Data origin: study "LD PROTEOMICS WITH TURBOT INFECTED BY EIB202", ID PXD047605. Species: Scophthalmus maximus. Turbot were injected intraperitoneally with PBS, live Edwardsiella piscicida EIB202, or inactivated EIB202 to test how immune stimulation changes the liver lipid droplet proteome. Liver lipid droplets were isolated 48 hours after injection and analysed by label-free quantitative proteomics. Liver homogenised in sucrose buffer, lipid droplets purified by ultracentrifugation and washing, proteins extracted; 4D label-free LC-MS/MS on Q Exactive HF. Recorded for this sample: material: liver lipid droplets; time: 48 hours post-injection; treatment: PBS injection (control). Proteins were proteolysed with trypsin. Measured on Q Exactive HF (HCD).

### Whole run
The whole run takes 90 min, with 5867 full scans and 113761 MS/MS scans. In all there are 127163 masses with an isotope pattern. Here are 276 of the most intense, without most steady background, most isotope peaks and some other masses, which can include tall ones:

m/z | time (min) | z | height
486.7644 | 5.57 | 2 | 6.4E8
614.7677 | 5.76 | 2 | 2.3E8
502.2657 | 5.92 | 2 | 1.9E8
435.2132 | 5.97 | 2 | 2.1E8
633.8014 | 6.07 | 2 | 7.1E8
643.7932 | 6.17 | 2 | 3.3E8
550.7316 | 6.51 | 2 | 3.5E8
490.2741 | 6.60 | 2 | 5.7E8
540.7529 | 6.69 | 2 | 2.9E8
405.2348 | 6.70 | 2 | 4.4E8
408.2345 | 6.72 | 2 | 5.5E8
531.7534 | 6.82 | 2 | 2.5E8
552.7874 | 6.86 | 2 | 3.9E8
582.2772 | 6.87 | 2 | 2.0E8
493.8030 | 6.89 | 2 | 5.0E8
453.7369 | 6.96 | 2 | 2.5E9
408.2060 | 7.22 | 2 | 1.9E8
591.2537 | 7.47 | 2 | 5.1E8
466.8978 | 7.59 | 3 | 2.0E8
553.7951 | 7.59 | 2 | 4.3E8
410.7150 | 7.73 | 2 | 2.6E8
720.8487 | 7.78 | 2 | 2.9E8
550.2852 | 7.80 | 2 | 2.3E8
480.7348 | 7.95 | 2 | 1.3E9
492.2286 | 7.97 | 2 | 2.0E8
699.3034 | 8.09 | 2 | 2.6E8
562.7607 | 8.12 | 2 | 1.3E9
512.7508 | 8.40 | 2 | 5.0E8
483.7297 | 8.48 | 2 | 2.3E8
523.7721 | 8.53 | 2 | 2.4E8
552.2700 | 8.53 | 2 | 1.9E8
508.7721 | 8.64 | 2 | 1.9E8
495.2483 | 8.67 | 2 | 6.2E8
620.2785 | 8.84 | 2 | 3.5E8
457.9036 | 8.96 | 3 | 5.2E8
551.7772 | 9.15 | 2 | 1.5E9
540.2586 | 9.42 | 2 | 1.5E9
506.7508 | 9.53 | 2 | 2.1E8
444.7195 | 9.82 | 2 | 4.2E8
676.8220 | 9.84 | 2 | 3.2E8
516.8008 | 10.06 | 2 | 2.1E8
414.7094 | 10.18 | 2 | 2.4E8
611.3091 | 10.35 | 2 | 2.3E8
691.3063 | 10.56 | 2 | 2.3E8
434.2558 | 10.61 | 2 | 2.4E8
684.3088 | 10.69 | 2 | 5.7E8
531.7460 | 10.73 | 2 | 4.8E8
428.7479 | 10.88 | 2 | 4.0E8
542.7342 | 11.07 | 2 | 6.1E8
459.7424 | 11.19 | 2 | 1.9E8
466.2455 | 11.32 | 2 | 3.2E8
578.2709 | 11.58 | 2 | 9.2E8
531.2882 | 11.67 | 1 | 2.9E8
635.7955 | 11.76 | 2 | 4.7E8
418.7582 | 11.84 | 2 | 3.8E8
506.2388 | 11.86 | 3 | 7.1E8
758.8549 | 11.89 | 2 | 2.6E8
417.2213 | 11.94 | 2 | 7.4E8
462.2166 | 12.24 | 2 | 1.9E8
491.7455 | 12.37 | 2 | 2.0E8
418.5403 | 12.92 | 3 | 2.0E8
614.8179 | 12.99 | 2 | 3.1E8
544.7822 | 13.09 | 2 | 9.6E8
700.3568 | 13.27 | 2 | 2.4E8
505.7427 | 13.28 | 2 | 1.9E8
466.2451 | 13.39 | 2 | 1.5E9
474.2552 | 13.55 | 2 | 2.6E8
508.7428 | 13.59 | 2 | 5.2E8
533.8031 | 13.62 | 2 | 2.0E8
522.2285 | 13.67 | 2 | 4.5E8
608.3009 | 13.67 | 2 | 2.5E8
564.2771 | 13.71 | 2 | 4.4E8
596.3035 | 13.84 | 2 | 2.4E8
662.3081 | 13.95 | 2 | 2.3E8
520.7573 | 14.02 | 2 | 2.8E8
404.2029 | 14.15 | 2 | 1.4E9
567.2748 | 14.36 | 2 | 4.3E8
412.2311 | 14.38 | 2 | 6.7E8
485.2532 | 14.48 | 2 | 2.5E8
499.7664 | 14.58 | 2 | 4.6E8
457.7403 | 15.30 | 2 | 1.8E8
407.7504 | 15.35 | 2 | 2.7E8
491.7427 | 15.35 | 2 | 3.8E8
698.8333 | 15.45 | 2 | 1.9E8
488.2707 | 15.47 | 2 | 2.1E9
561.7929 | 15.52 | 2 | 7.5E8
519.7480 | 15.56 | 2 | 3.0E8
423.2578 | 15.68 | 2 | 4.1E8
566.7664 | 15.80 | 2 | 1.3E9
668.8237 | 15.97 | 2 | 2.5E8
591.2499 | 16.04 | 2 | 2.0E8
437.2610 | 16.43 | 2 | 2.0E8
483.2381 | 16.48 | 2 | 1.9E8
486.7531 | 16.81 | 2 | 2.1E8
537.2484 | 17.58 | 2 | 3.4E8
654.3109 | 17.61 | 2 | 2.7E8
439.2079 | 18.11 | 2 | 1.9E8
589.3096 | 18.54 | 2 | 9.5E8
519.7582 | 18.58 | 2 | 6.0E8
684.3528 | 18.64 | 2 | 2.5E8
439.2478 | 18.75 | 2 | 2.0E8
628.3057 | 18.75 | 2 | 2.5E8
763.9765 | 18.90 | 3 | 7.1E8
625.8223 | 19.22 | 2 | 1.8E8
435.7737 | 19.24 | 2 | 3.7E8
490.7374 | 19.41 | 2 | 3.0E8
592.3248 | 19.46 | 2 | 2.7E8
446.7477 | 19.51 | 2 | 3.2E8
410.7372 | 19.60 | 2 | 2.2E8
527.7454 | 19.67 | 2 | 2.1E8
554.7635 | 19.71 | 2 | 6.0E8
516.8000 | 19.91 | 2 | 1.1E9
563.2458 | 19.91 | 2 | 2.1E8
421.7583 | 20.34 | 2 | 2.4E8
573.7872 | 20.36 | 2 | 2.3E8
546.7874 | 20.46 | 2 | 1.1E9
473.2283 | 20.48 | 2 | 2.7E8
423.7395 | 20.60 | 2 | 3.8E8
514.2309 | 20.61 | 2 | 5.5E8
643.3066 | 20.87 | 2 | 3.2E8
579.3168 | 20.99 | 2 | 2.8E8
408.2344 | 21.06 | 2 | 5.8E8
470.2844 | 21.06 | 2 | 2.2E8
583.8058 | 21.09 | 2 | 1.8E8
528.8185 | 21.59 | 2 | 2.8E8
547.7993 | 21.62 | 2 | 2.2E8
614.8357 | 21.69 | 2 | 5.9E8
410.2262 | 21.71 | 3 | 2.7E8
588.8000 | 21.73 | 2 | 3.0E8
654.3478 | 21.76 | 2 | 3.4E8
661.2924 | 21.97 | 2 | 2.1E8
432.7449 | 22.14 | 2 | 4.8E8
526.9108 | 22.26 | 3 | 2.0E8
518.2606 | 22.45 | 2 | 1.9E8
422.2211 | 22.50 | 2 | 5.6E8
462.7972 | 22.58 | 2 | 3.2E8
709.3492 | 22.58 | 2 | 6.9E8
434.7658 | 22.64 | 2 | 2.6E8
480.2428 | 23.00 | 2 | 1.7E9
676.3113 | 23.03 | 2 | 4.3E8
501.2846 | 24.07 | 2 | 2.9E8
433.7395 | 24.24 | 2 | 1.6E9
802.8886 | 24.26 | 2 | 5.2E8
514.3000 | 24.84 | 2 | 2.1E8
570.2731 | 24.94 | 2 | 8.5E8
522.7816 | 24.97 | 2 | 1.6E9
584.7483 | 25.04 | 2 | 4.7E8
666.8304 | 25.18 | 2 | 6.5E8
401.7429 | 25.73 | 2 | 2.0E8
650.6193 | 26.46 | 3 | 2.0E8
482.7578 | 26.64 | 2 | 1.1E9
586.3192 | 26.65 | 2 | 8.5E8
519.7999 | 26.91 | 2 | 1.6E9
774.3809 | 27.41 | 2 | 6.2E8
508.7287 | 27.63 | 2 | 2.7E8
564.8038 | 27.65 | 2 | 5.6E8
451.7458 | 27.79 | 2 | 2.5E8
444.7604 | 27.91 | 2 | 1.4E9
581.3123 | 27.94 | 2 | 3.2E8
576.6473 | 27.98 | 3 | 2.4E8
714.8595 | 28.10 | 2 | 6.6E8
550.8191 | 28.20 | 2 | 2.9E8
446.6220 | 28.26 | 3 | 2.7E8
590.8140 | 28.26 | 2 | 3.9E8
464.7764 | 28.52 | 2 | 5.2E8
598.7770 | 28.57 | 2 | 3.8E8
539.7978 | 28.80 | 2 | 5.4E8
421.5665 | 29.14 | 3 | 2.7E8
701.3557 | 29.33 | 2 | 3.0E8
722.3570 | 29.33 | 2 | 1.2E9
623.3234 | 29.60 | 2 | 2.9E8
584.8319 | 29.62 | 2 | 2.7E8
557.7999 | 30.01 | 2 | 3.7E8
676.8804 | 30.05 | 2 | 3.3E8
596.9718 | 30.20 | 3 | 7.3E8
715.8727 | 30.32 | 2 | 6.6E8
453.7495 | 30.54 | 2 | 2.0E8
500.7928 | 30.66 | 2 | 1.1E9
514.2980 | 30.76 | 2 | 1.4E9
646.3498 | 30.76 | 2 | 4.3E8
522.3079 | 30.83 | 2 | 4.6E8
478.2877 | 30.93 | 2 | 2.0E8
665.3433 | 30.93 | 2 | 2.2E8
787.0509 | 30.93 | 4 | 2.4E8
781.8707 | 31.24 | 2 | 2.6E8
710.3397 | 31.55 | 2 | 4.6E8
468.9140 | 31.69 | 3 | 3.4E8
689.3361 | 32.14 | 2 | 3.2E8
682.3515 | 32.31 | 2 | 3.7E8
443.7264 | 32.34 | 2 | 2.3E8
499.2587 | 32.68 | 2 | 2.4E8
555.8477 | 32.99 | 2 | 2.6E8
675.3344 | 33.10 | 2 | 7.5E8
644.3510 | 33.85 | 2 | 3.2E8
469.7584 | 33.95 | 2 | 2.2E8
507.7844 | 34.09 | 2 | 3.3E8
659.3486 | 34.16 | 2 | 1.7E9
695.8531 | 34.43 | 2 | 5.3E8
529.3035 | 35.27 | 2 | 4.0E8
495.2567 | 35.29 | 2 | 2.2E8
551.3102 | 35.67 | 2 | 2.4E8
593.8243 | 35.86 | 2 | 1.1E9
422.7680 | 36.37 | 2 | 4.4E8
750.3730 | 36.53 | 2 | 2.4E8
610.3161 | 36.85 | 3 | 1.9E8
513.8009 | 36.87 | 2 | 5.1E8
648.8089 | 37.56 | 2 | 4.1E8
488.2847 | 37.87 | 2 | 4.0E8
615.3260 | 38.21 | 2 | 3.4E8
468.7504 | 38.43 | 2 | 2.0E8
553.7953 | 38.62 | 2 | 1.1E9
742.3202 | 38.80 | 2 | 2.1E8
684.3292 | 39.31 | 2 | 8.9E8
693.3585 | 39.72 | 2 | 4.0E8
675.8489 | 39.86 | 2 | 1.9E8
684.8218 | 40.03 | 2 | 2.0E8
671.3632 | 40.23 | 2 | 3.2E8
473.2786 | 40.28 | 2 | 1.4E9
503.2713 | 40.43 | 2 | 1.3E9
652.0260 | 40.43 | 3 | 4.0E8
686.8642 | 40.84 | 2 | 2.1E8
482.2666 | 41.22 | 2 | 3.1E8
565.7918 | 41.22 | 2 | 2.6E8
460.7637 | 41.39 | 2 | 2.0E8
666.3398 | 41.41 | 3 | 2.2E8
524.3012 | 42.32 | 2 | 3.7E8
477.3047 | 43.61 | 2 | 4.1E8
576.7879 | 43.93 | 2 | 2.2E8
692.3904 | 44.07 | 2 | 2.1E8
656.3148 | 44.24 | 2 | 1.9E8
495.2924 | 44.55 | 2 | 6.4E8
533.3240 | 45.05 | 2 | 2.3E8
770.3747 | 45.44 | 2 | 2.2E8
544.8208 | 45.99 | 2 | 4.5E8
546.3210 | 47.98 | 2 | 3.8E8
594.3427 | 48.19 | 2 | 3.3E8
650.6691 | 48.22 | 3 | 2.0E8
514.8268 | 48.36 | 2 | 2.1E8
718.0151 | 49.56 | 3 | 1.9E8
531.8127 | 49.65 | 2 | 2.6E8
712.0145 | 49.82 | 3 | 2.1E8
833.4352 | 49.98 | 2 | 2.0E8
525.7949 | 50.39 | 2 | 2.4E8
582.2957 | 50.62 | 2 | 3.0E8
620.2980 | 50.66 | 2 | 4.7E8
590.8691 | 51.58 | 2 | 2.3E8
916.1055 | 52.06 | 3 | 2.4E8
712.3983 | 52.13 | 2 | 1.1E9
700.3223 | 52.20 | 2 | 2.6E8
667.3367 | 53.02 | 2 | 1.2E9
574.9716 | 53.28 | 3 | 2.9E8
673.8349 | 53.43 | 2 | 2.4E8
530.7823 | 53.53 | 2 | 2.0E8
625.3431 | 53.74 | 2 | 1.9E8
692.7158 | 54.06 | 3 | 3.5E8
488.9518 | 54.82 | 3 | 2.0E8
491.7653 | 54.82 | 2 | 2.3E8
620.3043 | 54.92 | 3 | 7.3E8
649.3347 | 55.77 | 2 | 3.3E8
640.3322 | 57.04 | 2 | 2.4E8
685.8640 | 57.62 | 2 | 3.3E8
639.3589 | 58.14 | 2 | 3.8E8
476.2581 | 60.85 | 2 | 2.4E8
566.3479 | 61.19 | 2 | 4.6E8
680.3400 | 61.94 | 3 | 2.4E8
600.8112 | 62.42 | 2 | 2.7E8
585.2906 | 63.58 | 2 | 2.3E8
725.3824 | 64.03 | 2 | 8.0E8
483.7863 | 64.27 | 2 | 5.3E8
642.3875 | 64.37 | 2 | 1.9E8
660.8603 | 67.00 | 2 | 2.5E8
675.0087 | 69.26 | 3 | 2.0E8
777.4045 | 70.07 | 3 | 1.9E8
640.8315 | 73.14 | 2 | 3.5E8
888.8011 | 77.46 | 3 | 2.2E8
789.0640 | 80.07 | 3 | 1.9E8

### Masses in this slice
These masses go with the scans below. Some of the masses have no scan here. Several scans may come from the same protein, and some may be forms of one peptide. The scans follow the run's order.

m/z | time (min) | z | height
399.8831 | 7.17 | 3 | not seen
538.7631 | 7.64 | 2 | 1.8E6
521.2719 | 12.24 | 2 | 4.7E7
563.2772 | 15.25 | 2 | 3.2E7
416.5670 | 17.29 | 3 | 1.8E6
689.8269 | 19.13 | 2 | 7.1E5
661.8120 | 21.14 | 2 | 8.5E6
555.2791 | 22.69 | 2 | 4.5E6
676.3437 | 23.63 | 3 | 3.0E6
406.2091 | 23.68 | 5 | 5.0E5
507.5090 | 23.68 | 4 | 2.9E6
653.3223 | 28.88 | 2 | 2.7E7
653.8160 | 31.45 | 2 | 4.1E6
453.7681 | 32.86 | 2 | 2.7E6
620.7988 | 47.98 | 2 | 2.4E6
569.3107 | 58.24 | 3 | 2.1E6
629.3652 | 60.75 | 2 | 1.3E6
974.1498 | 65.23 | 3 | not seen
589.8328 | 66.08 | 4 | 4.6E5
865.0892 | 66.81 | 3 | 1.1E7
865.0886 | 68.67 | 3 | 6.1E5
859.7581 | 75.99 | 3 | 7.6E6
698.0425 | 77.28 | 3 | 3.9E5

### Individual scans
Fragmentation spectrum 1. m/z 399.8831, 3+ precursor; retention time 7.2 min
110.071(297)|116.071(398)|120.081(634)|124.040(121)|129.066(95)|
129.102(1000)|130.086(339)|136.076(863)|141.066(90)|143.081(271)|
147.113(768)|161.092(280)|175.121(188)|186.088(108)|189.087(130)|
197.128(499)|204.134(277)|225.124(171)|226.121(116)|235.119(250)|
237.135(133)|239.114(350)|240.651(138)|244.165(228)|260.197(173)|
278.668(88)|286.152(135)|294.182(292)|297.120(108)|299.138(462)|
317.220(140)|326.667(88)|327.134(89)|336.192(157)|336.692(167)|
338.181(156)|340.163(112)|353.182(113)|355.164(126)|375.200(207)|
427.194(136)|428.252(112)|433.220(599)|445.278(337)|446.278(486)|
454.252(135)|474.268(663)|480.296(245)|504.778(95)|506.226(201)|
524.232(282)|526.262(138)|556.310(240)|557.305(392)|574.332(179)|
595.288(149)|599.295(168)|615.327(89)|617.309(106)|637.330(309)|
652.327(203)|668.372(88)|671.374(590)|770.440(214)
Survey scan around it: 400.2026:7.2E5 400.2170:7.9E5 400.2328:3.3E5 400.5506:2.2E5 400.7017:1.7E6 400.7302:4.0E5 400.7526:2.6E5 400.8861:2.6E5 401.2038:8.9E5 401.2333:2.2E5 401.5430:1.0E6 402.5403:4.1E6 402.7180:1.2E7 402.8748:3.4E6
Annotation:
147.113 → y1
204.134 → y2
317.220 → y3
671.374 → y6
336.192 → y6^2
770.440 → y7
454.252 → y8^2
504.778 → y9^2
189.087 → b2
427.194 → b4
526.262 → b5
129.102 → y1-H2O
130.086 → y1-NH3
428.252 → y4-H2O
556.310 → y5-H2O
161.092 → a2
338.181 → int THV
340.163 → int TTH
355.164 → int PQE
110.071 → Imm-H
336.692 → y6^2+i
Match: STTHVPQELGK selected as M+1
Match probability: 90%
Likely interfering peptide: REFPSTPHVK (3+, m/z 399.88): b2 286.152, b3 433.220, y4 480.296, b5 617.309, y6 668.372

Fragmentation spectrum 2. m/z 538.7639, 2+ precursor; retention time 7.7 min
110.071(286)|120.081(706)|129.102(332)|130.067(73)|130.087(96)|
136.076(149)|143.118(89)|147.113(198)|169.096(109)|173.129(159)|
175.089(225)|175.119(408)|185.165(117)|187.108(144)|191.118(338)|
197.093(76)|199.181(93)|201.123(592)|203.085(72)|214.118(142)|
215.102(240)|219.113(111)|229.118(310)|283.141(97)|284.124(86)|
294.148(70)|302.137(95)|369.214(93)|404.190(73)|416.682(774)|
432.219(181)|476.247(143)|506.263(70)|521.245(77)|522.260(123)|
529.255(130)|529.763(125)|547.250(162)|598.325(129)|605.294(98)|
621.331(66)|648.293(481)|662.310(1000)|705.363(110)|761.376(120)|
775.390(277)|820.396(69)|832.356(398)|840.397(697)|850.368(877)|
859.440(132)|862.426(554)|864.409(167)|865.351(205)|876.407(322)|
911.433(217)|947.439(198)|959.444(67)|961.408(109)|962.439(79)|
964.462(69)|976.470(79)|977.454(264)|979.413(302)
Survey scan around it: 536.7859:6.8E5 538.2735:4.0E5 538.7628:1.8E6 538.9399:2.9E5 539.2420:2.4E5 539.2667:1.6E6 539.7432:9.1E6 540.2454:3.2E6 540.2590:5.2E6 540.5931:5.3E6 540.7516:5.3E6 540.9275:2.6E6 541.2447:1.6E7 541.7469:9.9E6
Annotation:
175.119 → y1
432.219 → y3
761.376 → y6
876.407 → y7
977.454 → y8
201.123 → b2
959.444 → y8-H2O
173.129 → a2
529.763 → precursor-H2O^2
Match: VTDSLEQER
Match probability: 75%

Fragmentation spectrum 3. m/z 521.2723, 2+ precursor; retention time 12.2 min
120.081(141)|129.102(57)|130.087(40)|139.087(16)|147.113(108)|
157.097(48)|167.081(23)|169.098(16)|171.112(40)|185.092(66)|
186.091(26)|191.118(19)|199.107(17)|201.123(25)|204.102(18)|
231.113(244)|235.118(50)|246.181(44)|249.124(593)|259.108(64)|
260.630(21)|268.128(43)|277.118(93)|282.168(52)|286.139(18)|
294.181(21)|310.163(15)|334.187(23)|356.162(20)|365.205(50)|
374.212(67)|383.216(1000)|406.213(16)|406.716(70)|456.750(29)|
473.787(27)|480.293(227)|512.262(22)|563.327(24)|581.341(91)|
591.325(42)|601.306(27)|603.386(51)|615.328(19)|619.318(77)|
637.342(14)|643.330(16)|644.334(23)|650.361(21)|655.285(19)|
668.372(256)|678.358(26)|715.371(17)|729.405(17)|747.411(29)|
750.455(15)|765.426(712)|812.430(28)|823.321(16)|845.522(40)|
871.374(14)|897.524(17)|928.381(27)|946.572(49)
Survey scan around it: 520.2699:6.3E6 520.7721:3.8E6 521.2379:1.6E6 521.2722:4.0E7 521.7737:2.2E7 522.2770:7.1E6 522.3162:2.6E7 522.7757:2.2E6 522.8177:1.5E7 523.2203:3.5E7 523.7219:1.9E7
Annotation:
147.113 → y1
246.181 → y2
480.293 → y4
581.341 → y5
668.372 → y6
765.426 → y7
383.216 → y7^2
456.750 → y8^2
277.118 → b2
129.102 → y1-H2O
130.087 → y1-NH3
563.327 → y5-H2O
282.168 → y5-H2O^2
650.361 → y6-H2O
747.411 → y7-H2O
374.212 → y7-H2O^2
259.108 → b2-H2O
356.162 → b3-H2O
249.124 → a2
512.262 → precursor-H2O^2
157.097 → int PS-CO
167.081 → int PS-H2O
171.112 → int TP-CO
185.092 → int PS
199.107 → int TP
235.118 → int PH
268.128 → int PST-H2O
286.139 → int PST
334.187 → int PHV
619.318 → int PSTPHV
120.081 → Imm-F
Match: EFPSTPHVK
Match probability: 99%

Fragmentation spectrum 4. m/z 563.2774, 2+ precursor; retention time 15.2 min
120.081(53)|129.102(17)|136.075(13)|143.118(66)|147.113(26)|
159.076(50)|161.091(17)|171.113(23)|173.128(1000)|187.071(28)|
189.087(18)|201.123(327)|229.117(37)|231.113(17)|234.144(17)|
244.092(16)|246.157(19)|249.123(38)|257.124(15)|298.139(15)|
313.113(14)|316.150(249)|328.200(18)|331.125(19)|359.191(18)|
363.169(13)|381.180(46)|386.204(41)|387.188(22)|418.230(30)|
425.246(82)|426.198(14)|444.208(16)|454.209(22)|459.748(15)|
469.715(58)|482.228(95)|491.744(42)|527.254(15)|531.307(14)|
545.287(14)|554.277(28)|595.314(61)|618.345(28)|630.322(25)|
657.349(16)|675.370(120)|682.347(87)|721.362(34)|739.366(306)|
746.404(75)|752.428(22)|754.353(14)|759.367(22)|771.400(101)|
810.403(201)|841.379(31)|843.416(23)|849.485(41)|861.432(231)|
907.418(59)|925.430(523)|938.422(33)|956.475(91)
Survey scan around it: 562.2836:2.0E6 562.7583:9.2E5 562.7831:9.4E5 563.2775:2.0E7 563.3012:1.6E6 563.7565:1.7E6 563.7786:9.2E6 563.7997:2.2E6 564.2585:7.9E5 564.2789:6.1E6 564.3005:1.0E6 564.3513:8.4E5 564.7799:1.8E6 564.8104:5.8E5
Annotation:
147.113 → y1
234.144 → y2
381.180 → y3
482.228 → y4
595.314 → y5
682.347 → y6
739.366 → y7
810.403 → y8
925.430 → y9
201.123 → b2
316.150 → b3
387.188 → b4
444.208 → b5
129.102 → y1-H2O
363.169 → y3-H2O
418.230 → y4-CH4SO
618.345 → y6-CH4SO
675.370 → y7-CH4SO
721.362 → y7-H2O
746.404 → y8-CH4SO
861.432 → y9-CH4SO
907.418 → y9-H2O
454.209 → y9-H2O^2
298.139 → b3-H2O
426.198 → b5-H2O
173.128 → a2
359.191 → a4
554.277 → precursor-H2O^2
159.076 → int DA-CO
187.071 → int DA
229.117 → int LD
244.092 → int DAG
331.125 → int DAGS
Match: SLDAGSLTM[Oxidation]SK
Match probability: 99%

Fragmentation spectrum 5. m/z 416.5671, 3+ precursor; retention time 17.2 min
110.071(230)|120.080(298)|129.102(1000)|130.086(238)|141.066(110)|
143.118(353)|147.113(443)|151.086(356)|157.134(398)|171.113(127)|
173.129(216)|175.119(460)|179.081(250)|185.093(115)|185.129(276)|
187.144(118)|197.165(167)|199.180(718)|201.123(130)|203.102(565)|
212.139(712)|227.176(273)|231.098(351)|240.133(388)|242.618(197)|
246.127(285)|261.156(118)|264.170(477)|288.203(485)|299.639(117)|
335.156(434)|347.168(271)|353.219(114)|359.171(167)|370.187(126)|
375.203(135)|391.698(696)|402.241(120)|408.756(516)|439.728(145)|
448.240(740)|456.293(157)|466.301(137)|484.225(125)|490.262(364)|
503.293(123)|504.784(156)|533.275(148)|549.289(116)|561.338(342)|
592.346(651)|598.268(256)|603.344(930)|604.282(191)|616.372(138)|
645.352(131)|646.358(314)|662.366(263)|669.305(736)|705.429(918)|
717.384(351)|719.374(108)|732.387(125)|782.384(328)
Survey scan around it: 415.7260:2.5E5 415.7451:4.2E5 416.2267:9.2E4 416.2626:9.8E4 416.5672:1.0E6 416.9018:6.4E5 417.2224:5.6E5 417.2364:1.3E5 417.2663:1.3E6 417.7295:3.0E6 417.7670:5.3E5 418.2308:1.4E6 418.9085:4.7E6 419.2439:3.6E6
Annotation:
175.119 → y1
347.168 → y3
484.225 → y4
242.618 → y4^2
598.268 → y5
299.639 → y5^2
669.305 → y6
335.156 → y6^2
782.384 → y7
391.698 → y7^2
448.240 → y8^2
504.784 → y9^2
141.066 → b2
240.133 → b3
353.219 → b4
466.301 → b5
439.728 → y8-NH3^2
212.139 → a3
110.071 → Imm-H
Match: GT[Dehydrated]VIIIANHGDR
Match probability: 85%

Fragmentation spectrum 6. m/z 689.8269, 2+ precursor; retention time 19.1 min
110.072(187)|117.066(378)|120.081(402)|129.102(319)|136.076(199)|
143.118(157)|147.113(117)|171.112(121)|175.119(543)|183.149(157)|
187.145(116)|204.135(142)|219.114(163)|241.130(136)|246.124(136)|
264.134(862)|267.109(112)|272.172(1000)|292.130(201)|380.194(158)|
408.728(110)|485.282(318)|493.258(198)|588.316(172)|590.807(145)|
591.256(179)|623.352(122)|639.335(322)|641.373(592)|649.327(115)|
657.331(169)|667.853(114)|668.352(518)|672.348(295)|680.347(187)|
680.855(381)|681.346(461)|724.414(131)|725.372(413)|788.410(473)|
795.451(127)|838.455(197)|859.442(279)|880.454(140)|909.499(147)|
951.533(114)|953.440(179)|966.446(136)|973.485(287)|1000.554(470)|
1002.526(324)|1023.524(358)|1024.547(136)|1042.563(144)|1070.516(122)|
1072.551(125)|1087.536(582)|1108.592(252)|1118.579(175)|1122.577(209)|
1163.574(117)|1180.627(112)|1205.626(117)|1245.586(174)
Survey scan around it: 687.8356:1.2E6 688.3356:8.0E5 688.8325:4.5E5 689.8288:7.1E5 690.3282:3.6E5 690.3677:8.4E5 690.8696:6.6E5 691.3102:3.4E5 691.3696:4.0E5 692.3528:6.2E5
Annotation:
175.119 → y1
272.172 → y2
485.282 → y4
641.373 → y6
788.410 → y7
859.442 → y8
973.485 → y9
1087.536 → y10
292.130 → b2
591.256 → b5
724.414 → y7-CH4SO
795.451 → y8-CH4SO
1070.516 → y10-NH3
117.066 → a1
264.134 → a2
120.081 → Imm-F
Match: [Carbamidomethyl]-SFNNAM[Oxidation]GVNVPR
Match probability: 55%

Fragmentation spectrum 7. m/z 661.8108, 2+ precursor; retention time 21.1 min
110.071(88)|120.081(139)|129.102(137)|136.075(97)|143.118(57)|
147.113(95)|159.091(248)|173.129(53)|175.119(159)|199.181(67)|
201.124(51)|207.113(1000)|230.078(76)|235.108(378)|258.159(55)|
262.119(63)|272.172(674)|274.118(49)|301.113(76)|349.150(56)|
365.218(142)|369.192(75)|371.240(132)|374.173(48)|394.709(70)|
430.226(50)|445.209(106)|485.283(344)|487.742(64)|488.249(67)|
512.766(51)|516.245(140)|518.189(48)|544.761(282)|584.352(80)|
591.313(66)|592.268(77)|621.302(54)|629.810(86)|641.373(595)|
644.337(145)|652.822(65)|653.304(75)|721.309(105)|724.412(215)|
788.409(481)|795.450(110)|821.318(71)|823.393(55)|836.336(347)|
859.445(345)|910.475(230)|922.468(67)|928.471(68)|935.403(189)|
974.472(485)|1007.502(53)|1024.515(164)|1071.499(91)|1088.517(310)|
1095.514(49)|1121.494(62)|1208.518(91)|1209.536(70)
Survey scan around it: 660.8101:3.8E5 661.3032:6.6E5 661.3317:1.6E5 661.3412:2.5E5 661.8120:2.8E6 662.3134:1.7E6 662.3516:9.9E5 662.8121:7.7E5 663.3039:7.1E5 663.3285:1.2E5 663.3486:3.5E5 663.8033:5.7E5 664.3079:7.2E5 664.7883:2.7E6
Annotation:
175.119 → y1
272.172 → y2
371.240 → y3
485.283 → y4
584.352 → y5
641.373 → y6
788.409 → y7
394.709 → y7^2
859.445 → y8
430.226 → y8^2
974.472 → y9
487.742 → y9^2
1088.517 → y10
544.761 → y10^2
235.108 → b2
349.150 → b3
724.412 → y7-CH4SO
795.450 → y8-CH4SO
910.475 → y9-CH4SO
1024.515 → y10-CH4SO
512.766 → y10-CH4SO^2
518.189 → b5-NH3
821.318 → b8-NH3
207.113 → a2
629.810 → precursor-CH4SO^2
653.304 → precursor-NH3^2
230.078 → int NN[Deamidated]
262.119 → int FN
301.113 → int NN[Deamidated]A
120.081 → Imm-F
Match: SFNN[Deamidated]AM[Oxidation]GVNVPR
Match probability: 99%

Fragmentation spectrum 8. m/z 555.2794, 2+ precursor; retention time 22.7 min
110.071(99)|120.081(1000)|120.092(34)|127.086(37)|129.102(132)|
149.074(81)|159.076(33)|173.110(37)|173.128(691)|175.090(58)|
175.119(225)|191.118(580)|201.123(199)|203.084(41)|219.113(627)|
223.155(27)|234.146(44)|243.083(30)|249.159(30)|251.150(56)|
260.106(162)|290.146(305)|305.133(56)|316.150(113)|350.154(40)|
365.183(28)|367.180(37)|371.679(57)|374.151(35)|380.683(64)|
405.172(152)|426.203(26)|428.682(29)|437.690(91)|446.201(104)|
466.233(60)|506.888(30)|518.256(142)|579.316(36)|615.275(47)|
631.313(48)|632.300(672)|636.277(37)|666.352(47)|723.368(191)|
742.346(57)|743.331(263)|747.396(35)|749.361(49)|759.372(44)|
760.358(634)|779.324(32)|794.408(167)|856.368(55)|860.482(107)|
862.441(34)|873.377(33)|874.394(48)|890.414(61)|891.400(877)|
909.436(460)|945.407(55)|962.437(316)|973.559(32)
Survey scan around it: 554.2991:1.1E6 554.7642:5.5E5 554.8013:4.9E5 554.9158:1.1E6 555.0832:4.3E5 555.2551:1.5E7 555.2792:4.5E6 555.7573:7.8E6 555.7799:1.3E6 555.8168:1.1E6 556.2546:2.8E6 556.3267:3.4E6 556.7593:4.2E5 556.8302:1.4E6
Against scan 4, this peptide measures about 16.00 Da lighter. The peaks in common include that scan's b2, b3 and y2. Shifted by that mass: scan 4's y3 to 365.183, y4 to 466.233, y5 to 579.316, y6 to 666.352, y7 to 723.368.
Annotation:
234.146 → y2
365.183 → y3
466.233 → y4
579.316 → y5
666.352 → y6
723.368 → y7
794.408 → y8
909.436 → y9
201.123 → b2
316.150 → b3
129.102 → y1-H2O
426.203 → b5-H2O
173.128 → a2
Match: SLDAGSLTMSK
Match probability: 99%

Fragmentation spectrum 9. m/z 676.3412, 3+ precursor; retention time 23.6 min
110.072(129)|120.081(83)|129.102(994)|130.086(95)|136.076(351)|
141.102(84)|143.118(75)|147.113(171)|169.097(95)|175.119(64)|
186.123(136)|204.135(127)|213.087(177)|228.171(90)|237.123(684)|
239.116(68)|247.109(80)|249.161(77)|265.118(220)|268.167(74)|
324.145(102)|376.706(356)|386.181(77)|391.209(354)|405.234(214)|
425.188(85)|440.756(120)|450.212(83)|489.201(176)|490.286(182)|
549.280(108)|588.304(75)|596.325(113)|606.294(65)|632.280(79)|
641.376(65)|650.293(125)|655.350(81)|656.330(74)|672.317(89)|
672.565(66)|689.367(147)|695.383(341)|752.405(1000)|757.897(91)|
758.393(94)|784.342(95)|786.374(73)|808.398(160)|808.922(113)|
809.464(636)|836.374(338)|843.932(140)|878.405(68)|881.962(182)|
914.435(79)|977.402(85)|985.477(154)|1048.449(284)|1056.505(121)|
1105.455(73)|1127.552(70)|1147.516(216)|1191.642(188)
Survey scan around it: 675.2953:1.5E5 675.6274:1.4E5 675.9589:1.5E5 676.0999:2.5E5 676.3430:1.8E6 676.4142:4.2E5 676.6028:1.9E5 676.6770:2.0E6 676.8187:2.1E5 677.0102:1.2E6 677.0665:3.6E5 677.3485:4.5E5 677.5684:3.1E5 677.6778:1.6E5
Annotation:
175.119 → y1
641.376 → y5
809.464 → y7
405.234 → y7^2
843.932 → y15^2
985.477 → y18^2
977.402 → b10
489.201 → b10^2
1105.455 → b11
878.405 → b17^2
695.383 → y6-NH3
110.072 → Imm-H
Match: GAPDPDTHDAQIPAQQLPR
Match probability: 90%

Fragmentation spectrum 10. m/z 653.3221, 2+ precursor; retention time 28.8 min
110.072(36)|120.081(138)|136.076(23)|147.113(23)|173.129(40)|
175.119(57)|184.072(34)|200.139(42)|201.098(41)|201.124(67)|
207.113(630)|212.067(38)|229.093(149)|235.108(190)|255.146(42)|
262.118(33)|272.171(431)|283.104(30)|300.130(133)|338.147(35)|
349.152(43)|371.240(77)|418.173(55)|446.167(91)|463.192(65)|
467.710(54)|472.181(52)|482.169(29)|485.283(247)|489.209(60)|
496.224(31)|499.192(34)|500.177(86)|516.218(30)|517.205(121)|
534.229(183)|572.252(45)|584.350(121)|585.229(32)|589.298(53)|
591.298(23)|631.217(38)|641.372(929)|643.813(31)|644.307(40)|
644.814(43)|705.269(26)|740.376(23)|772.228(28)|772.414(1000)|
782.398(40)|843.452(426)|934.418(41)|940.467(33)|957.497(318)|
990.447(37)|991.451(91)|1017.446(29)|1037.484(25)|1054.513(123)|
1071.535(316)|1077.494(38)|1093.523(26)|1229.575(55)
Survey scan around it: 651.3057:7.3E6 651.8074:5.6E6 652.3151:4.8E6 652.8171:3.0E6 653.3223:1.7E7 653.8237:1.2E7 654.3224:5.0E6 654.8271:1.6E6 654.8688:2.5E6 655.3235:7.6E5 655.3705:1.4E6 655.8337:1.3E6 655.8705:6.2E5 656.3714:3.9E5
Relative to scan 7, this peptide measures about 16.98 Da lighter. Shared peaks include that scan's b2, b3, y1, y2, y3, y4, y5 and y6. Moved by the same mass: scan 7's y9 to 957.497, y10 to 1071.535.
Annotation:
175.119 → y1
272.171 → y2
371.240 → y3
485.283 → y4
584.350 → y5
641.372 → y6
772.414 → y7
843.452 → y8
957.497 → y9
1071.535 → y10
235.108 → b2
349.152 → b3
463.192 → b4
534.229 → b5
255.146 → y2-NH3
940.467 → y9-NH3
1054.513 → y10-NH3
446.167 → b4-NH3
516.218 → b5-H2O
517.205 → b5-NH3
705.269 → b7-NH3
1017.446 → b10-NH3
207.113 → a2
644.814 → precursor-NH3^2
201.098 → int NN-CO
229.093 → int NN
262.118 → int FN
300.130 → int NNA
120.081 → Imm-F
Match: SFNNAMGVNVPR
Match probability: 99%

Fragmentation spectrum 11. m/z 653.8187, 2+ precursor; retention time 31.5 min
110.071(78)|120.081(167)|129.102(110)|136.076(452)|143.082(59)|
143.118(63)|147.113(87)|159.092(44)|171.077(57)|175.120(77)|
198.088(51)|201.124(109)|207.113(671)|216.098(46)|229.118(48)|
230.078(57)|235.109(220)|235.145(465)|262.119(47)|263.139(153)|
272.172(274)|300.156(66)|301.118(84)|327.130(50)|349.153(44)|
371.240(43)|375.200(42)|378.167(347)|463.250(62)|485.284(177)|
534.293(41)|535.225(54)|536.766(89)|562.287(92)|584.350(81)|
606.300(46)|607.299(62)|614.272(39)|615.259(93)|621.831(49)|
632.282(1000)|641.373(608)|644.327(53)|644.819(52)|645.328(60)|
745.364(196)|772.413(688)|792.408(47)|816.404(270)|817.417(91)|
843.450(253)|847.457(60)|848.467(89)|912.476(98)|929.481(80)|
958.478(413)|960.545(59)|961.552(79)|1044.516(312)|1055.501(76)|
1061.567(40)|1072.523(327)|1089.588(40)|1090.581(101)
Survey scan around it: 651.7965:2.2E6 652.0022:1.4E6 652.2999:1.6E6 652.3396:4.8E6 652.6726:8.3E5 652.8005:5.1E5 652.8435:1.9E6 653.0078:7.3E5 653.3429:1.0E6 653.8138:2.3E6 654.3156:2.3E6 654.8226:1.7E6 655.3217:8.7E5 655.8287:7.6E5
Against scan 10, this peptide measures about 0.99 Da heavier. Recurring here: scan 10's y1, y2, y3, y4, y5, y6, y7 and y8. Shifted by that mass: scan 10's y9 to 958.478, y10 to 1072.523.
Annotation:
175.120 → y1
272.172 → y2
371.240 → y3
485.284 → y4
584.350 → y5
641.373 → y6
772.413 → y7
843.450 → y8
958.478 → y9
1072.523 → y10
536.766 → y10^2
235.109 → b2
349.153 → b3
1055.501 → y10-NH3
207.113 → a2
230.078 → int NN[Deamidated]
262.119 → int FN
120.081 → Imm-F
Match: SFNN[Deamidated]AMGVNVPR
Match probability: 90%

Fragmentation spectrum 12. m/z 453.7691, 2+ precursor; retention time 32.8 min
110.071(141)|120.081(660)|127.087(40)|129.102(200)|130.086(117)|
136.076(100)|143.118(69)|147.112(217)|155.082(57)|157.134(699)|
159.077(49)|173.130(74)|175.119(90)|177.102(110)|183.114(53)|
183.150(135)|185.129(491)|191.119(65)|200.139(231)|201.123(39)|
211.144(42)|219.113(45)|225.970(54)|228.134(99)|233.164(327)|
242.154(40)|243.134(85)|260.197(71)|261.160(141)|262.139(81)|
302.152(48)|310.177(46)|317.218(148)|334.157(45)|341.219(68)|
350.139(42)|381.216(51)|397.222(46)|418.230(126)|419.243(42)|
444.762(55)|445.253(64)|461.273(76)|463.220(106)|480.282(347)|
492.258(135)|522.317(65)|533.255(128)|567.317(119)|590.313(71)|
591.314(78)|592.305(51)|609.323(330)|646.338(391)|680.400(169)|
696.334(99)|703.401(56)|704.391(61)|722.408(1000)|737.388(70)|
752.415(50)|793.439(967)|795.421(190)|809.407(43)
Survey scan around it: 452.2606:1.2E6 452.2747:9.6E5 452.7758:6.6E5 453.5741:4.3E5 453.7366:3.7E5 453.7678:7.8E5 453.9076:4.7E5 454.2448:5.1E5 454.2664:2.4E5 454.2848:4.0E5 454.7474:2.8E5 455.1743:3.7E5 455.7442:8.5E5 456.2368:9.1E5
Annotation:
147.112 → y1
260.197 → y2
317.218 → y3
480.282 → y4
609.323 → y5
722.408 → y6
793.439 → y7
397.222 → y7^2
185.129 → b2
590.313 → b5
129.102 → y1-H2O
130.086 → y1-NH3
591.314 → y5-H2O
592.305 → y5-NH3
704.391 → y6-H2O
157.134 → a2
444.762 → precursor-H2O^2
445.253 → precursor-NH3^2
243.134 → int LE
463.220 → int LEYG
136.076 → Imm-Y
Match: LALEYGIK
Match probability: 99%

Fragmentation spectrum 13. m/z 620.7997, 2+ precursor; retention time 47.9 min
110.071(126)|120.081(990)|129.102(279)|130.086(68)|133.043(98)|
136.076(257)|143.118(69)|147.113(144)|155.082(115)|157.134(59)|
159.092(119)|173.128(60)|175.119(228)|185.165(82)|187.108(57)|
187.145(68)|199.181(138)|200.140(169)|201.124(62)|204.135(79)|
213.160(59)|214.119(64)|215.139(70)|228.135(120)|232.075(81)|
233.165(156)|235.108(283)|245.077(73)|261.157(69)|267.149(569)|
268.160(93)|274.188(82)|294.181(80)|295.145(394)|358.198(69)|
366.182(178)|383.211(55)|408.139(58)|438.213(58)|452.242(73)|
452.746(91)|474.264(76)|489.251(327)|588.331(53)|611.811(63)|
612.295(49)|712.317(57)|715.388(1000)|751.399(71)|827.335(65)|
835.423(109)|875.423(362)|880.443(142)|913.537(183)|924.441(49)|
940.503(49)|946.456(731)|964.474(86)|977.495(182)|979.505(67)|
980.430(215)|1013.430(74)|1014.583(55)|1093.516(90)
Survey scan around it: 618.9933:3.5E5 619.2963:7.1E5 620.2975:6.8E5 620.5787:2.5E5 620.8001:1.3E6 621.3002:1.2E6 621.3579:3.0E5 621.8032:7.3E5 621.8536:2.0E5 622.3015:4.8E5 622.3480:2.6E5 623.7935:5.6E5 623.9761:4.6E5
Annotation:
175.119 → y1
274.188 → y2
715.388 → y6
358.198 → y6^2
875.423 → y7
438.213 → y7^2
946.456 → y8
1093.516 → y9
295.145 → b2
366.182 → b3
267.149 → a2
232.075 → int AC[Carbamidomethyl]
120.081 → Imm-F
133.043 → Imm-C(cam)
159.092 → Imm-W
Match: FFAC[Carbamidomethyl]PTGWVR
Match probability: 99%

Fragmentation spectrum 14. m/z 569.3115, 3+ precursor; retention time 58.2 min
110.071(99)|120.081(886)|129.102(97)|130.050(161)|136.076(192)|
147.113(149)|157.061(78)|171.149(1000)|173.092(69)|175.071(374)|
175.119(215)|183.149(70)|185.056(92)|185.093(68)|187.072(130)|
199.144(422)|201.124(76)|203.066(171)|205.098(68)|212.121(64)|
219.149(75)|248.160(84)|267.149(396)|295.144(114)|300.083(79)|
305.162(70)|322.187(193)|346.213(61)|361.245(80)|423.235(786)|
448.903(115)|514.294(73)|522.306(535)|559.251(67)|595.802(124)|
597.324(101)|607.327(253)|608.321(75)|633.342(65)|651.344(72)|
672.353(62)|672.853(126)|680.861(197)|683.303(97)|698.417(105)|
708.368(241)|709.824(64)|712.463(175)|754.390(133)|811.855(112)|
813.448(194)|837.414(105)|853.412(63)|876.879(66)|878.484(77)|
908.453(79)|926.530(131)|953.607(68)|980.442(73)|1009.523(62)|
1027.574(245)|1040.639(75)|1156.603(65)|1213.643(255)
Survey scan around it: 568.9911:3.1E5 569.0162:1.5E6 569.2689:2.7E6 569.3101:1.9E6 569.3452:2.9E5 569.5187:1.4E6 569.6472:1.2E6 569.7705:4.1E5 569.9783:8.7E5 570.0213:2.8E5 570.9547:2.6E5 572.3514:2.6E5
Annotation:
147.113 → y1
248.160 → y2
361.245 → y3
698.417 → y6
813.448 → y7
926.530 → y8
1027.574 → y9
514.294 → y9^2
1213.643 → y11
607.327 → y11^2
680.861 → y12^2
754.390 → y13^2
199.144 → b2
346.213 → b3
129.102 → y1-H2O
672.353 → y12-NH3^2
171.149 → a2
175.071 → int DS-CO
185.056 → int DS-H2O
187.072 → int GE
203.066 → int DS
205.098 → int FG
267.149 → int FF-CO
295.144 → int FF
110.071 → Imm-H
120.081 → Imm-F
Match: VVFFGETLDSHILTK
Match probability: 99%

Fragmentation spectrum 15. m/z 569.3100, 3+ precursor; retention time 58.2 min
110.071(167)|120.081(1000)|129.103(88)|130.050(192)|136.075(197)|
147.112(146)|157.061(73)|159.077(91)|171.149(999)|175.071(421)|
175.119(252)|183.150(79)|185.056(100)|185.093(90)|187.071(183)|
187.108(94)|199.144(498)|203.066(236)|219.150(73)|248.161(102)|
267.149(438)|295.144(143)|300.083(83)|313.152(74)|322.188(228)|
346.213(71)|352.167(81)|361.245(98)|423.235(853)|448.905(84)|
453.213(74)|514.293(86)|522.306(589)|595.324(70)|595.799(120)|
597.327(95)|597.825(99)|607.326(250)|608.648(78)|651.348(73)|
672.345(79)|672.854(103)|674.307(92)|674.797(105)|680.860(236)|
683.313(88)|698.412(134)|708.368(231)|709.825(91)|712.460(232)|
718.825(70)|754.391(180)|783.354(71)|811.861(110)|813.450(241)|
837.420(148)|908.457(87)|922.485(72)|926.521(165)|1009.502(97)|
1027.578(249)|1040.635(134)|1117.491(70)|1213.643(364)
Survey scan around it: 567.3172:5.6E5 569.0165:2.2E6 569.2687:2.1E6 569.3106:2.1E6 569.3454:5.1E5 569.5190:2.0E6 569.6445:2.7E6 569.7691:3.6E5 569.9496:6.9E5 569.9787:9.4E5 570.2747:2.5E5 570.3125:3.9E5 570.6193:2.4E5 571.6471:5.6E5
The same precursor as scan 14 and at about the same time. Recurring here: that scan's y7, y8, y9, y9^2, y11, y11^2, y12^2 and y13^2.
Annotation:
147.112 → y1
248.161 → y2
361.245 → y3
698.412 → y6
813.450 → y7
926.521 → y8
1027.578 → y9
514.293 → y9^2
1213.643 → y11
607.326 → y11^2
680.860 → y12^2
754.391 → y13^2
199.144 → b2
346.213 → b3
129.103 → y1-H2O
672.345 → y12-NH3^2
171.149 → a2
159.077 → int GE-CO
175.071 → int DS-CO
185.056 → int DS-H2O
187.071 → int GE
203.066 → int DS
267.149 → int FF-CO
295.144 → int FF
352.167 → int FFG
453.213 → int LDSH
110.071 → Imm-H
120.081 → Imm-F
Match: VVFFGETLDSHILTK
Match probability: 99%

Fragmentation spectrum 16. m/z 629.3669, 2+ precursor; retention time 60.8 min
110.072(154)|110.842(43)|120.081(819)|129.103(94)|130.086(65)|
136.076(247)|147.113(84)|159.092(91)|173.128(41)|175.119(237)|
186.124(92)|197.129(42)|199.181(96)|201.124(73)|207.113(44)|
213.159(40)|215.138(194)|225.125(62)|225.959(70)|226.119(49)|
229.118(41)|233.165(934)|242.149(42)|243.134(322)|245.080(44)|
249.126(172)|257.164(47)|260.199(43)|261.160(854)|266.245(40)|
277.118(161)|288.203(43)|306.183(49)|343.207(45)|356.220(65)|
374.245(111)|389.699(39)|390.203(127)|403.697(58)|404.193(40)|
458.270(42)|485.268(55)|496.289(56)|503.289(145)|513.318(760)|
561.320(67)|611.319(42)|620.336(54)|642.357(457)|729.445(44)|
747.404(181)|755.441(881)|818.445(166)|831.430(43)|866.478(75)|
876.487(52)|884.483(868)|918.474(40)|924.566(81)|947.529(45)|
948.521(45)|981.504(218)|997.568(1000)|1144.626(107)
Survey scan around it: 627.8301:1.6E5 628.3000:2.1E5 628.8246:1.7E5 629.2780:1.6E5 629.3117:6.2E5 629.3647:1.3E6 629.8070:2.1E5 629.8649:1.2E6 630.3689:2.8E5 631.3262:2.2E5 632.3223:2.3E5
Annotation:
175.119 → y1
288.203 → y2
513.318 → y4
642.357 → y5
755.441 → y6
884.483 → y7
997.568 → y8
1144.626 → y9
261.160 → b2
374.245 → b3
503.289 → b4
496.289 → y4-NH3
866.478 → y7-H2O
233.165 → a2
215.138 → int LE-CO
225.125 → int LE-H2O
226.119 → int PQ
242.149 → int QI
243.134 → int LE
356.220 → int LEL
390.203 → int FLE
120.081 → Imm-F
Match: LFLELEPQIR
Match probability: 99%

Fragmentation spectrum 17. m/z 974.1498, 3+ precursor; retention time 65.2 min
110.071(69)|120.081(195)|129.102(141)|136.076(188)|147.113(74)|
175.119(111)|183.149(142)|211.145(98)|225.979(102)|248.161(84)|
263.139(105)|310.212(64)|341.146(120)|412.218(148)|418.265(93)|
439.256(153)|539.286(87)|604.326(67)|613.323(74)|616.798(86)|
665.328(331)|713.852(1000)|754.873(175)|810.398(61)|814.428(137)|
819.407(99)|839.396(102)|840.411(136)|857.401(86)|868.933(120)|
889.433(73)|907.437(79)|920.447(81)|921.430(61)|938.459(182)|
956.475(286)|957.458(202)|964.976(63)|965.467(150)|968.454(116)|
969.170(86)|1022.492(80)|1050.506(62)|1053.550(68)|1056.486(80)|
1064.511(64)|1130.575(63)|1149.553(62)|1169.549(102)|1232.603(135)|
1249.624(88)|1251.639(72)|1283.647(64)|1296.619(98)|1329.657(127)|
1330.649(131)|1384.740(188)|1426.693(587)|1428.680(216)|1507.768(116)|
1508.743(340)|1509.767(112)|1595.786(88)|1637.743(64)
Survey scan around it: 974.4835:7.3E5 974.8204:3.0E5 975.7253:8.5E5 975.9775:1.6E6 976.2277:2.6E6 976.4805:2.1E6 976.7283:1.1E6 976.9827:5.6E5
Annotation:
175.119 → y1
907.437 → y8
1232.603 → y11
616.798 → y11^2
1329.657 → y12
665.328 → y12^2
1426.693 → y13
713.852 → y13^2
857.401 → b8
956.475 → b9
1296.619 → b13
889.433 → y8-H2O
1507.768 → y14-H2O
1508.743 → y14-NH3
754.873 → y14-NH3^2
839.396 → b8-H2O
938.459 → b9-H2O
968.454 → precursor-NH3^3
183.149 → int PL-CO
211.145 → int PL
341.146 → int PEGG
539.286 → int PEGGVV
1330.649 → y12+i
Match: EVQGVQDTVPEGGVVPPPLDSAWAESTR
Match probability: 90%

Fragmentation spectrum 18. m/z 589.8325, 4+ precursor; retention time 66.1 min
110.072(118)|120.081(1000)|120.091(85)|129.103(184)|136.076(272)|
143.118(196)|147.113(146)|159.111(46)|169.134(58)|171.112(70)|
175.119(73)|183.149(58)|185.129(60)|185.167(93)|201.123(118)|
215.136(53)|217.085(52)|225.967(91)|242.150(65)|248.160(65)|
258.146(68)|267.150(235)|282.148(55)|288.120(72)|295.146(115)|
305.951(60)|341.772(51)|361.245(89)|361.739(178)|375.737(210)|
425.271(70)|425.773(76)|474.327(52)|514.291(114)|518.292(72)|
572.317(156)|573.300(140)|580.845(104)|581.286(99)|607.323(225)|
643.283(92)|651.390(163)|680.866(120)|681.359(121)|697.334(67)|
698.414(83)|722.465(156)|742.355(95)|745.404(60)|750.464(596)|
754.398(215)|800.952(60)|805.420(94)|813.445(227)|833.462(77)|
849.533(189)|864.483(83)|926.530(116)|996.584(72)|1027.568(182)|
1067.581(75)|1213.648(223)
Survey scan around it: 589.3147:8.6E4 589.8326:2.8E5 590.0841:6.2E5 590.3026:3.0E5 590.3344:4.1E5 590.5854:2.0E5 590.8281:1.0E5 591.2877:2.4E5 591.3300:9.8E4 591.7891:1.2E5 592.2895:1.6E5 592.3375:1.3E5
Against scan 14, the neutral mass is about 650.39 Da heavier. The peaks in common include that scan's y7, y8, y9, y9^2, y11, y11^2, y12^2 and y13^2. Shifted by that mass: that scan's b2 to 849.533 (b8 here), b3 to 996.584 (b9 here).
Annotation:
147.113 → y1
248.160 → y2
361.245 → y3
474.327 → y4
698.414 → y6
813.445 → y7
926.530 → y8
1027.568 → y9
514.291 → y9^2
1213.648 → y11
607.323 → y11^2
680.866 → y12^2
754.398 → y13^2
171.112 → b2
651.390 → b6
750.464 → b7
375.737 → b7^2
849.533 → b8
425.271 → b8^2
996.584 → b9
129.103 → y1-H2O
143.118 → a2
722.465 → a7
267.150 → int FF-CO
288.120 → int GET
295.146 → int FF
110.072 → Imm-H
120.081 → Imm-F
425.773 → b8^2+i
Match: GLLRPNVVFFGETLDSHILTK
Match probability: 99%

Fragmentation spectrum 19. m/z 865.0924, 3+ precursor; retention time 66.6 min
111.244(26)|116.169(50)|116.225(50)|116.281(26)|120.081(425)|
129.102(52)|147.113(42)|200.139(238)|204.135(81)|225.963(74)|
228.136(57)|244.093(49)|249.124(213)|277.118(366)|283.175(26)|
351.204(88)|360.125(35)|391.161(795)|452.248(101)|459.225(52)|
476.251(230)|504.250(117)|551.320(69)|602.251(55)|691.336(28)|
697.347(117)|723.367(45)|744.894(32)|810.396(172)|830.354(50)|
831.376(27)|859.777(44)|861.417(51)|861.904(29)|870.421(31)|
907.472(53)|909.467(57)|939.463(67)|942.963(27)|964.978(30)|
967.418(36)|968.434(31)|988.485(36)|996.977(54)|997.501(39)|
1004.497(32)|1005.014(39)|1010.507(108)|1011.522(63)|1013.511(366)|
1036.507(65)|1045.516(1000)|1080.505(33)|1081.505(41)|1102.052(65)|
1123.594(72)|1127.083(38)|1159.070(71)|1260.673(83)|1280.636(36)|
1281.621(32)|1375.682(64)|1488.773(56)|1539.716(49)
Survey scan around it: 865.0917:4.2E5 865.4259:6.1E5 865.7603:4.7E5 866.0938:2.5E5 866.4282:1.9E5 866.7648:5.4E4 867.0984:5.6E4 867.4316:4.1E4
Annotation:
147.113 → y1
204.135 → y2
351.204 → y3
452.248 → y4
551.320 → y5
723.367 → y7
810.396 → y8
909.467 → y9
1010.507 → y10
1123.594 → y11
1260.673 → y12
1375.682 → y13
1488.773 → y14
744.894 → y14^2
939.463 → y17^2
996.977 → y18^2
1045.516 → y19^2
1102.052 → y20^2
1159.070 → y21^2
277.118 → b2
391.161 → b3
504.250 → b4
129.102 → y1-H2O
907.472 → y17-CH4SO^2
964.978 → y18-CH4SO^2
988.485 → y18-NH3^2
1013.511 → y19-CH4SO^2
1036.507 → y19-H2O^2
249.124 → a2
476.251 → a4
200.139 → int NI-CO
228.136 → int NI
244.093 → int EN
360.125 → int PDM[Oxidation]
602.251 → int PDM[Oxidation]LE
120.081 → Imm-F
Match: FENIPDM[Oxidation]LELDHLTVSGDVTFGK
Match probability: 99%

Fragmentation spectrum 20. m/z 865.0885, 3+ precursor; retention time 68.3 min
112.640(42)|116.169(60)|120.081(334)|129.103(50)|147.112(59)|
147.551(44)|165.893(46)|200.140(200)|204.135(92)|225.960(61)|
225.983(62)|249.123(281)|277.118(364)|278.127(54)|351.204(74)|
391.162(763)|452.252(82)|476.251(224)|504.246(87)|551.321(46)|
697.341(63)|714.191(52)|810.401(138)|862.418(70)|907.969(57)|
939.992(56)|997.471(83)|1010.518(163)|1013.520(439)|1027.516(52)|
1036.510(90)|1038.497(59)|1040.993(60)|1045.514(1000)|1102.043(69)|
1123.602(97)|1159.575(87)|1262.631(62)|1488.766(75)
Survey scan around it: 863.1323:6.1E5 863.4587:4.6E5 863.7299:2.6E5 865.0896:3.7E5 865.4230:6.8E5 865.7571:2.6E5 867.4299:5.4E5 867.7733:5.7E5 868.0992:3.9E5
The same precursor as scan 19, but 2 min later. Shared peaks include scan 19's y3, y4, y5, y8, y10, y11, y14 and y19^2.
Annotation:
147.112 → y1
204.135 → y2
351.204 → y3
452.252 → y4
551.321 → y5
810.401 → y8
1010.518 → y10
1123.602 → y11
1488.766 → y14
1045.514 → y19^2
277.118 → b2
391.162 → b3
504.246 → b4
129.103 → y1-H2O
1036.510 → y19-H2O^2
249.123 → a2
476.251 → a4
120.081 → Imm-F
Match: FENIPDM[Oxidation]LELDHLTVSGDVTFGK
Match probability: 99%

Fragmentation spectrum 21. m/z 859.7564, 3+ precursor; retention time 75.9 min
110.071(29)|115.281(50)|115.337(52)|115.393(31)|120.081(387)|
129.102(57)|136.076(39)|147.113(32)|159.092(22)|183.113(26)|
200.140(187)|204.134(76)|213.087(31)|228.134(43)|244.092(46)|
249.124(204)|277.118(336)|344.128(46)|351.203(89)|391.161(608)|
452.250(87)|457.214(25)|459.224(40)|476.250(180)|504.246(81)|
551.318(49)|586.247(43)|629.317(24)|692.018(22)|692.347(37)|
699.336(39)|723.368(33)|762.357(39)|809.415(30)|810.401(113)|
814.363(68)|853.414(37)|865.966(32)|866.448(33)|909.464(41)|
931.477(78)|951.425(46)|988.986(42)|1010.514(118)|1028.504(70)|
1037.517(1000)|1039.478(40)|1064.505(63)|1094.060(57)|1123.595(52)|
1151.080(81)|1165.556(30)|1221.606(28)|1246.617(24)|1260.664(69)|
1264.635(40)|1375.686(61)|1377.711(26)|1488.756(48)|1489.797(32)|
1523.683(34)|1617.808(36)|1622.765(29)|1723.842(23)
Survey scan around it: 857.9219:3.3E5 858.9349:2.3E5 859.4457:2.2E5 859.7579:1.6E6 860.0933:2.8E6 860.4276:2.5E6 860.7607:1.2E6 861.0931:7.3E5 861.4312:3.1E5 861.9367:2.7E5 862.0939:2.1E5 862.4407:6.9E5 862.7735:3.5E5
Compared with scan 20, this peptide measures about 16.00 Da lighter. Shared peaks include that scan's y2, y3, y4, y5, y8, y10, y11 and y14. Moved by the same mass, divided by the ion's charge: that scan's y19^2 to 1037.517.
Annotation:
147.113 → y1
204.134 → y2
351.203 → y3
452.250 → y4
551.318 → y5
723.368 → y7
810.401 → y8
909.464 → y9
1010.514 → y10
1123.595 → y11
1260.664 → y12
1375.686 → y13
1488.756 → y14
1617.808 → y15
809.415 → y15^2
931.477 → y17^2
988.986 → y18^2
1037.517 → y19^2
1094.060 → y20^2
1151.080 → y21^2
277.118 → b2
391.161 → b3
504.246 → b4
129.102 → y1-H2O
1028.504 → y19-H2O^2
249.124 → a2
476.250 → a4
200.140 → int NI-CO
213.087 → int PD
228.134 → int NI
244.092 → int EN
344.128 → int PDM
457.214 → int IPDM
699.336 → int PDMLEL
110.071 → Imm-H
120.081 → Imm-F
Match: FENIPDMLELDHLTVSGDVTFGK
Match probability: 99%

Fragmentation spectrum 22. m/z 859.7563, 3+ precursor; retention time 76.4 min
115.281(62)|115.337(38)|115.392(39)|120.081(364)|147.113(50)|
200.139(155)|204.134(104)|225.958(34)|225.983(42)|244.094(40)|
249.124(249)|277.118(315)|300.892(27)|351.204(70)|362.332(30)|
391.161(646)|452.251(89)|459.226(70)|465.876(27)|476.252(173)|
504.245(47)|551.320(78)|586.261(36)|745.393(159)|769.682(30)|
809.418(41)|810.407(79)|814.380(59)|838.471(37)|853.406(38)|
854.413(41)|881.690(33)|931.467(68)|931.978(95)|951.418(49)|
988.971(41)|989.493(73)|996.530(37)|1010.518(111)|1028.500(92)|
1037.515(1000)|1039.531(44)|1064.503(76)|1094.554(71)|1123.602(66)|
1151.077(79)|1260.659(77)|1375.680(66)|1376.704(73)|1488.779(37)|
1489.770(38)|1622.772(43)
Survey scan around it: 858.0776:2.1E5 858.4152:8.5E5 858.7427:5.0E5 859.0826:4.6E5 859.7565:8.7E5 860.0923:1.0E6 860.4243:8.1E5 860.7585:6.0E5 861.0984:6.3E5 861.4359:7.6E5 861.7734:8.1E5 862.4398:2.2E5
The same precursor as scan 21 and at about the same time. Shared peaks include scan 21's y11, y12, y13, y14, y15^2, y17^2, y19^2 and y21^2.
Annotation:
147.113 → y1
204.134 → y2
351.204 → y3
452.251 → y4
551.320 → y5
810.407 → y8
1010.518 → y10
1123.602 → y11
1260.659 → y12
1375.680 → y13
1488.779 → y14
809.418 → y15^2
931.467 → y17^2
1037.515 → y19^2
1151.077 → y21^2
277.118 → b2
391.161 → b3
504.245 → b4
1028.500 → y19-H2O^2
249.124 → a2
476.252 → a4
244.094 → int EN
120.081 → Imm-F
1489.770 → y14+i
Match: FENIPDMLELDHLTVSGDVTFGK
Match probability: 99%

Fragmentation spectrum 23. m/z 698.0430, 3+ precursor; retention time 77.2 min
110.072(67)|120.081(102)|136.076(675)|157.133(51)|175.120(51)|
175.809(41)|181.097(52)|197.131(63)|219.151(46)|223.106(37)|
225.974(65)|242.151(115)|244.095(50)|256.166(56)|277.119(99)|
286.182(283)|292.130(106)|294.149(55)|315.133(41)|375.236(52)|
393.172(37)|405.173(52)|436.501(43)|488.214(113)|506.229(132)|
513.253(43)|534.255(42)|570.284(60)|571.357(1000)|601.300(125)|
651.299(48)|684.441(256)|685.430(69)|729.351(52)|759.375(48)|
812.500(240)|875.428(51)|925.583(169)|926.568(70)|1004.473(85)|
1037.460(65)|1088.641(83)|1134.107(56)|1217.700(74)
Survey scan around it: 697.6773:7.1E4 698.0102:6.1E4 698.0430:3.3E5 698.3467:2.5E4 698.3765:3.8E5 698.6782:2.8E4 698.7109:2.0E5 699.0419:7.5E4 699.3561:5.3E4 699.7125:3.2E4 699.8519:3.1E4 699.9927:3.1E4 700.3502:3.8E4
Annotation:
175.120 → y1
375.236 → y3
571.357 → y5
286.182 → y5^2
684.441 → y6
812.500 → y7
925.583 → y8
1088.641 → y9
1217.700 → y10
277.119 → b2
405.173 → b3
506.229 → b4
875.428 → b7
1004.473 → b8
488.214 → b4-H2O
601.300 → b5-H2O
729.351 → b6-H2O
197.131 → int PV
242.151 → int LQ
292.130 → int YQ
534.255 → int QEYL
136.076 → Imm-Y
Match: [Acetyl]-AYQTLQQEYLQIPVVTR
Match probability: 99%

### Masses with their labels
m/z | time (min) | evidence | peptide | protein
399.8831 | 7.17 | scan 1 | STTHVPQELGK selected as M+1 | -
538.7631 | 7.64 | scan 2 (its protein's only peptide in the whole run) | VTDSLEQER (uncertain) | Zinc finger and BTB domain-containing protein 22-like (A0A6A4RY16), if the peptide is right (rests on one peptide)
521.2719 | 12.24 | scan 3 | EFPSTPHVK | UTP--glucose-1-phosphate uridylyltransferase (A0A6A4SYH2)
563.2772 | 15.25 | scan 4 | SLDAGSLTM[Oxidation]SK | UTP--glucose-1-phosphate uridylyltransferase (A0A6A4SYH2)
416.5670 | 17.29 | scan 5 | GT[Dehydrated]VIIIANHGDR | UTP--glucose-1-phosphate uridylyltransferase (A0A6A4SYH2)
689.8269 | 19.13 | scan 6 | [Carbamidomethyl]-SFNNAM[Oxidation]GVNVPR (uncertain) | UTP--glucose-1-phosphate uridylyltransferase (A0A6A4SYH2), if the peptide is right
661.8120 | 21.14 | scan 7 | SFNN[Deamidated]AM[Oxidation]GVNVPR | UTP--glucose-1-phosphate uridylyltransferase (A0A6A4SYH2)
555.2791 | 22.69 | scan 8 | SLDAGSLTMSK | UTP--glucose-1-phosphate uridylyltransferase (A0A6A4SYH2)
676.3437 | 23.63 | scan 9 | GAPDPDTHDAQIPAQQLPR | a variant or close relative of SIRT5
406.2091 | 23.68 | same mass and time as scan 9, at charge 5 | GAPDPDTHDAQIPAQQLPR | a variant or close relative of SIRT5
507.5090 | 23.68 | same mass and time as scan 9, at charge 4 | GAPDPDTHDAQIPAQQLPR | a variant or close relative of SIRT5
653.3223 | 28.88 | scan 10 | SFNNAMGVNVPR | UTP--glucose-1-phosphate uridylyltransferase (A0A6A4SYH2)
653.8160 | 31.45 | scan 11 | SFNN[Deamidated]AMGVNVPR | UTP--glucose-1-phosphate uridylyltransferase (A0A6A4SYH2)
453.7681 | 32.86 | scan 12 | LALEYGIK | small monomeric GTPase (A0A2U9C5Z8)
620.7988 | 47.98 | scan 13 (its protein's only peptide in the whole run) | FFAC[Carbamidomethyl]PTGWVR | Uncharacterized protein (A0A6A4T1C5) (rests on one peptide)
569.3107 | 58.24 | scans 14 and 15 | VVFFGETLDSHILTK | SIRT5
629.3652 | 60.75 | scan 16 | LFLELEPQIR | gps1
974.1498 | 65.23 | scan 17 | EVQGVQDTVPEGGVVPPPLDSAWAESTR | gps1
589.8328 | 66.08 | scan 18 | GLLRPNVVFFGETLDSHILTK | SIRT5
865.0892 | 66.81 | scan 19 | FENIPDM[Oxidation]LELDHLTVSGDVTFGK | UTP--glucose-1-phosphate uridylyltransferase (A0A6A4SYH2)
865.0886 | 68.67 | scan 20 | FENIPDM[Oxidation]LELDHLTVSGDVTFGK | UTP--glucose-1-phosphate uridylyltransferase (A0A6A4SYH2)
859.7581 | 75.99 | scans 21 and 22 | FENIPDMLELDHLTVSGDVTFGK | UTP--glucose-1-phosphate uridylyltransferase (A0A6A4SYH2)
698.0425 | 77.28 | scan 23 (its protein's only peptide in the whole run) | [Acetyl]-AYQTLQQEYLQIPVVTR | derl2 (rests on one peptide)

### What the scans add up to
- Scans 3, 4, 5, 7, 8, 10, 11, 19, 20, 21 and 22: 5 peptides of UTP--glucose-1-phosphate uridylyltransferase (F2P81_009764, A0A6A4SYH2). These scans cover residues 447-458, 479-489, 492-500, 515-537 and 543-554 of its 577 residues. Scan 6 may belong here too.
- Scans 9, 14, 15 and 18: 3 peptides of NAD-dependent protein deacylase sirtuin-5, mitochondrial (SIRT5, A0A6A4TH21) or of its close relatives.
- Scans 16 and 17: 2 peptides of COP9 signalosome complex subunit 1 (gps1, A0A8D3E1B3). These scans cover residues 126-153 and 336-345 of its 509 residues.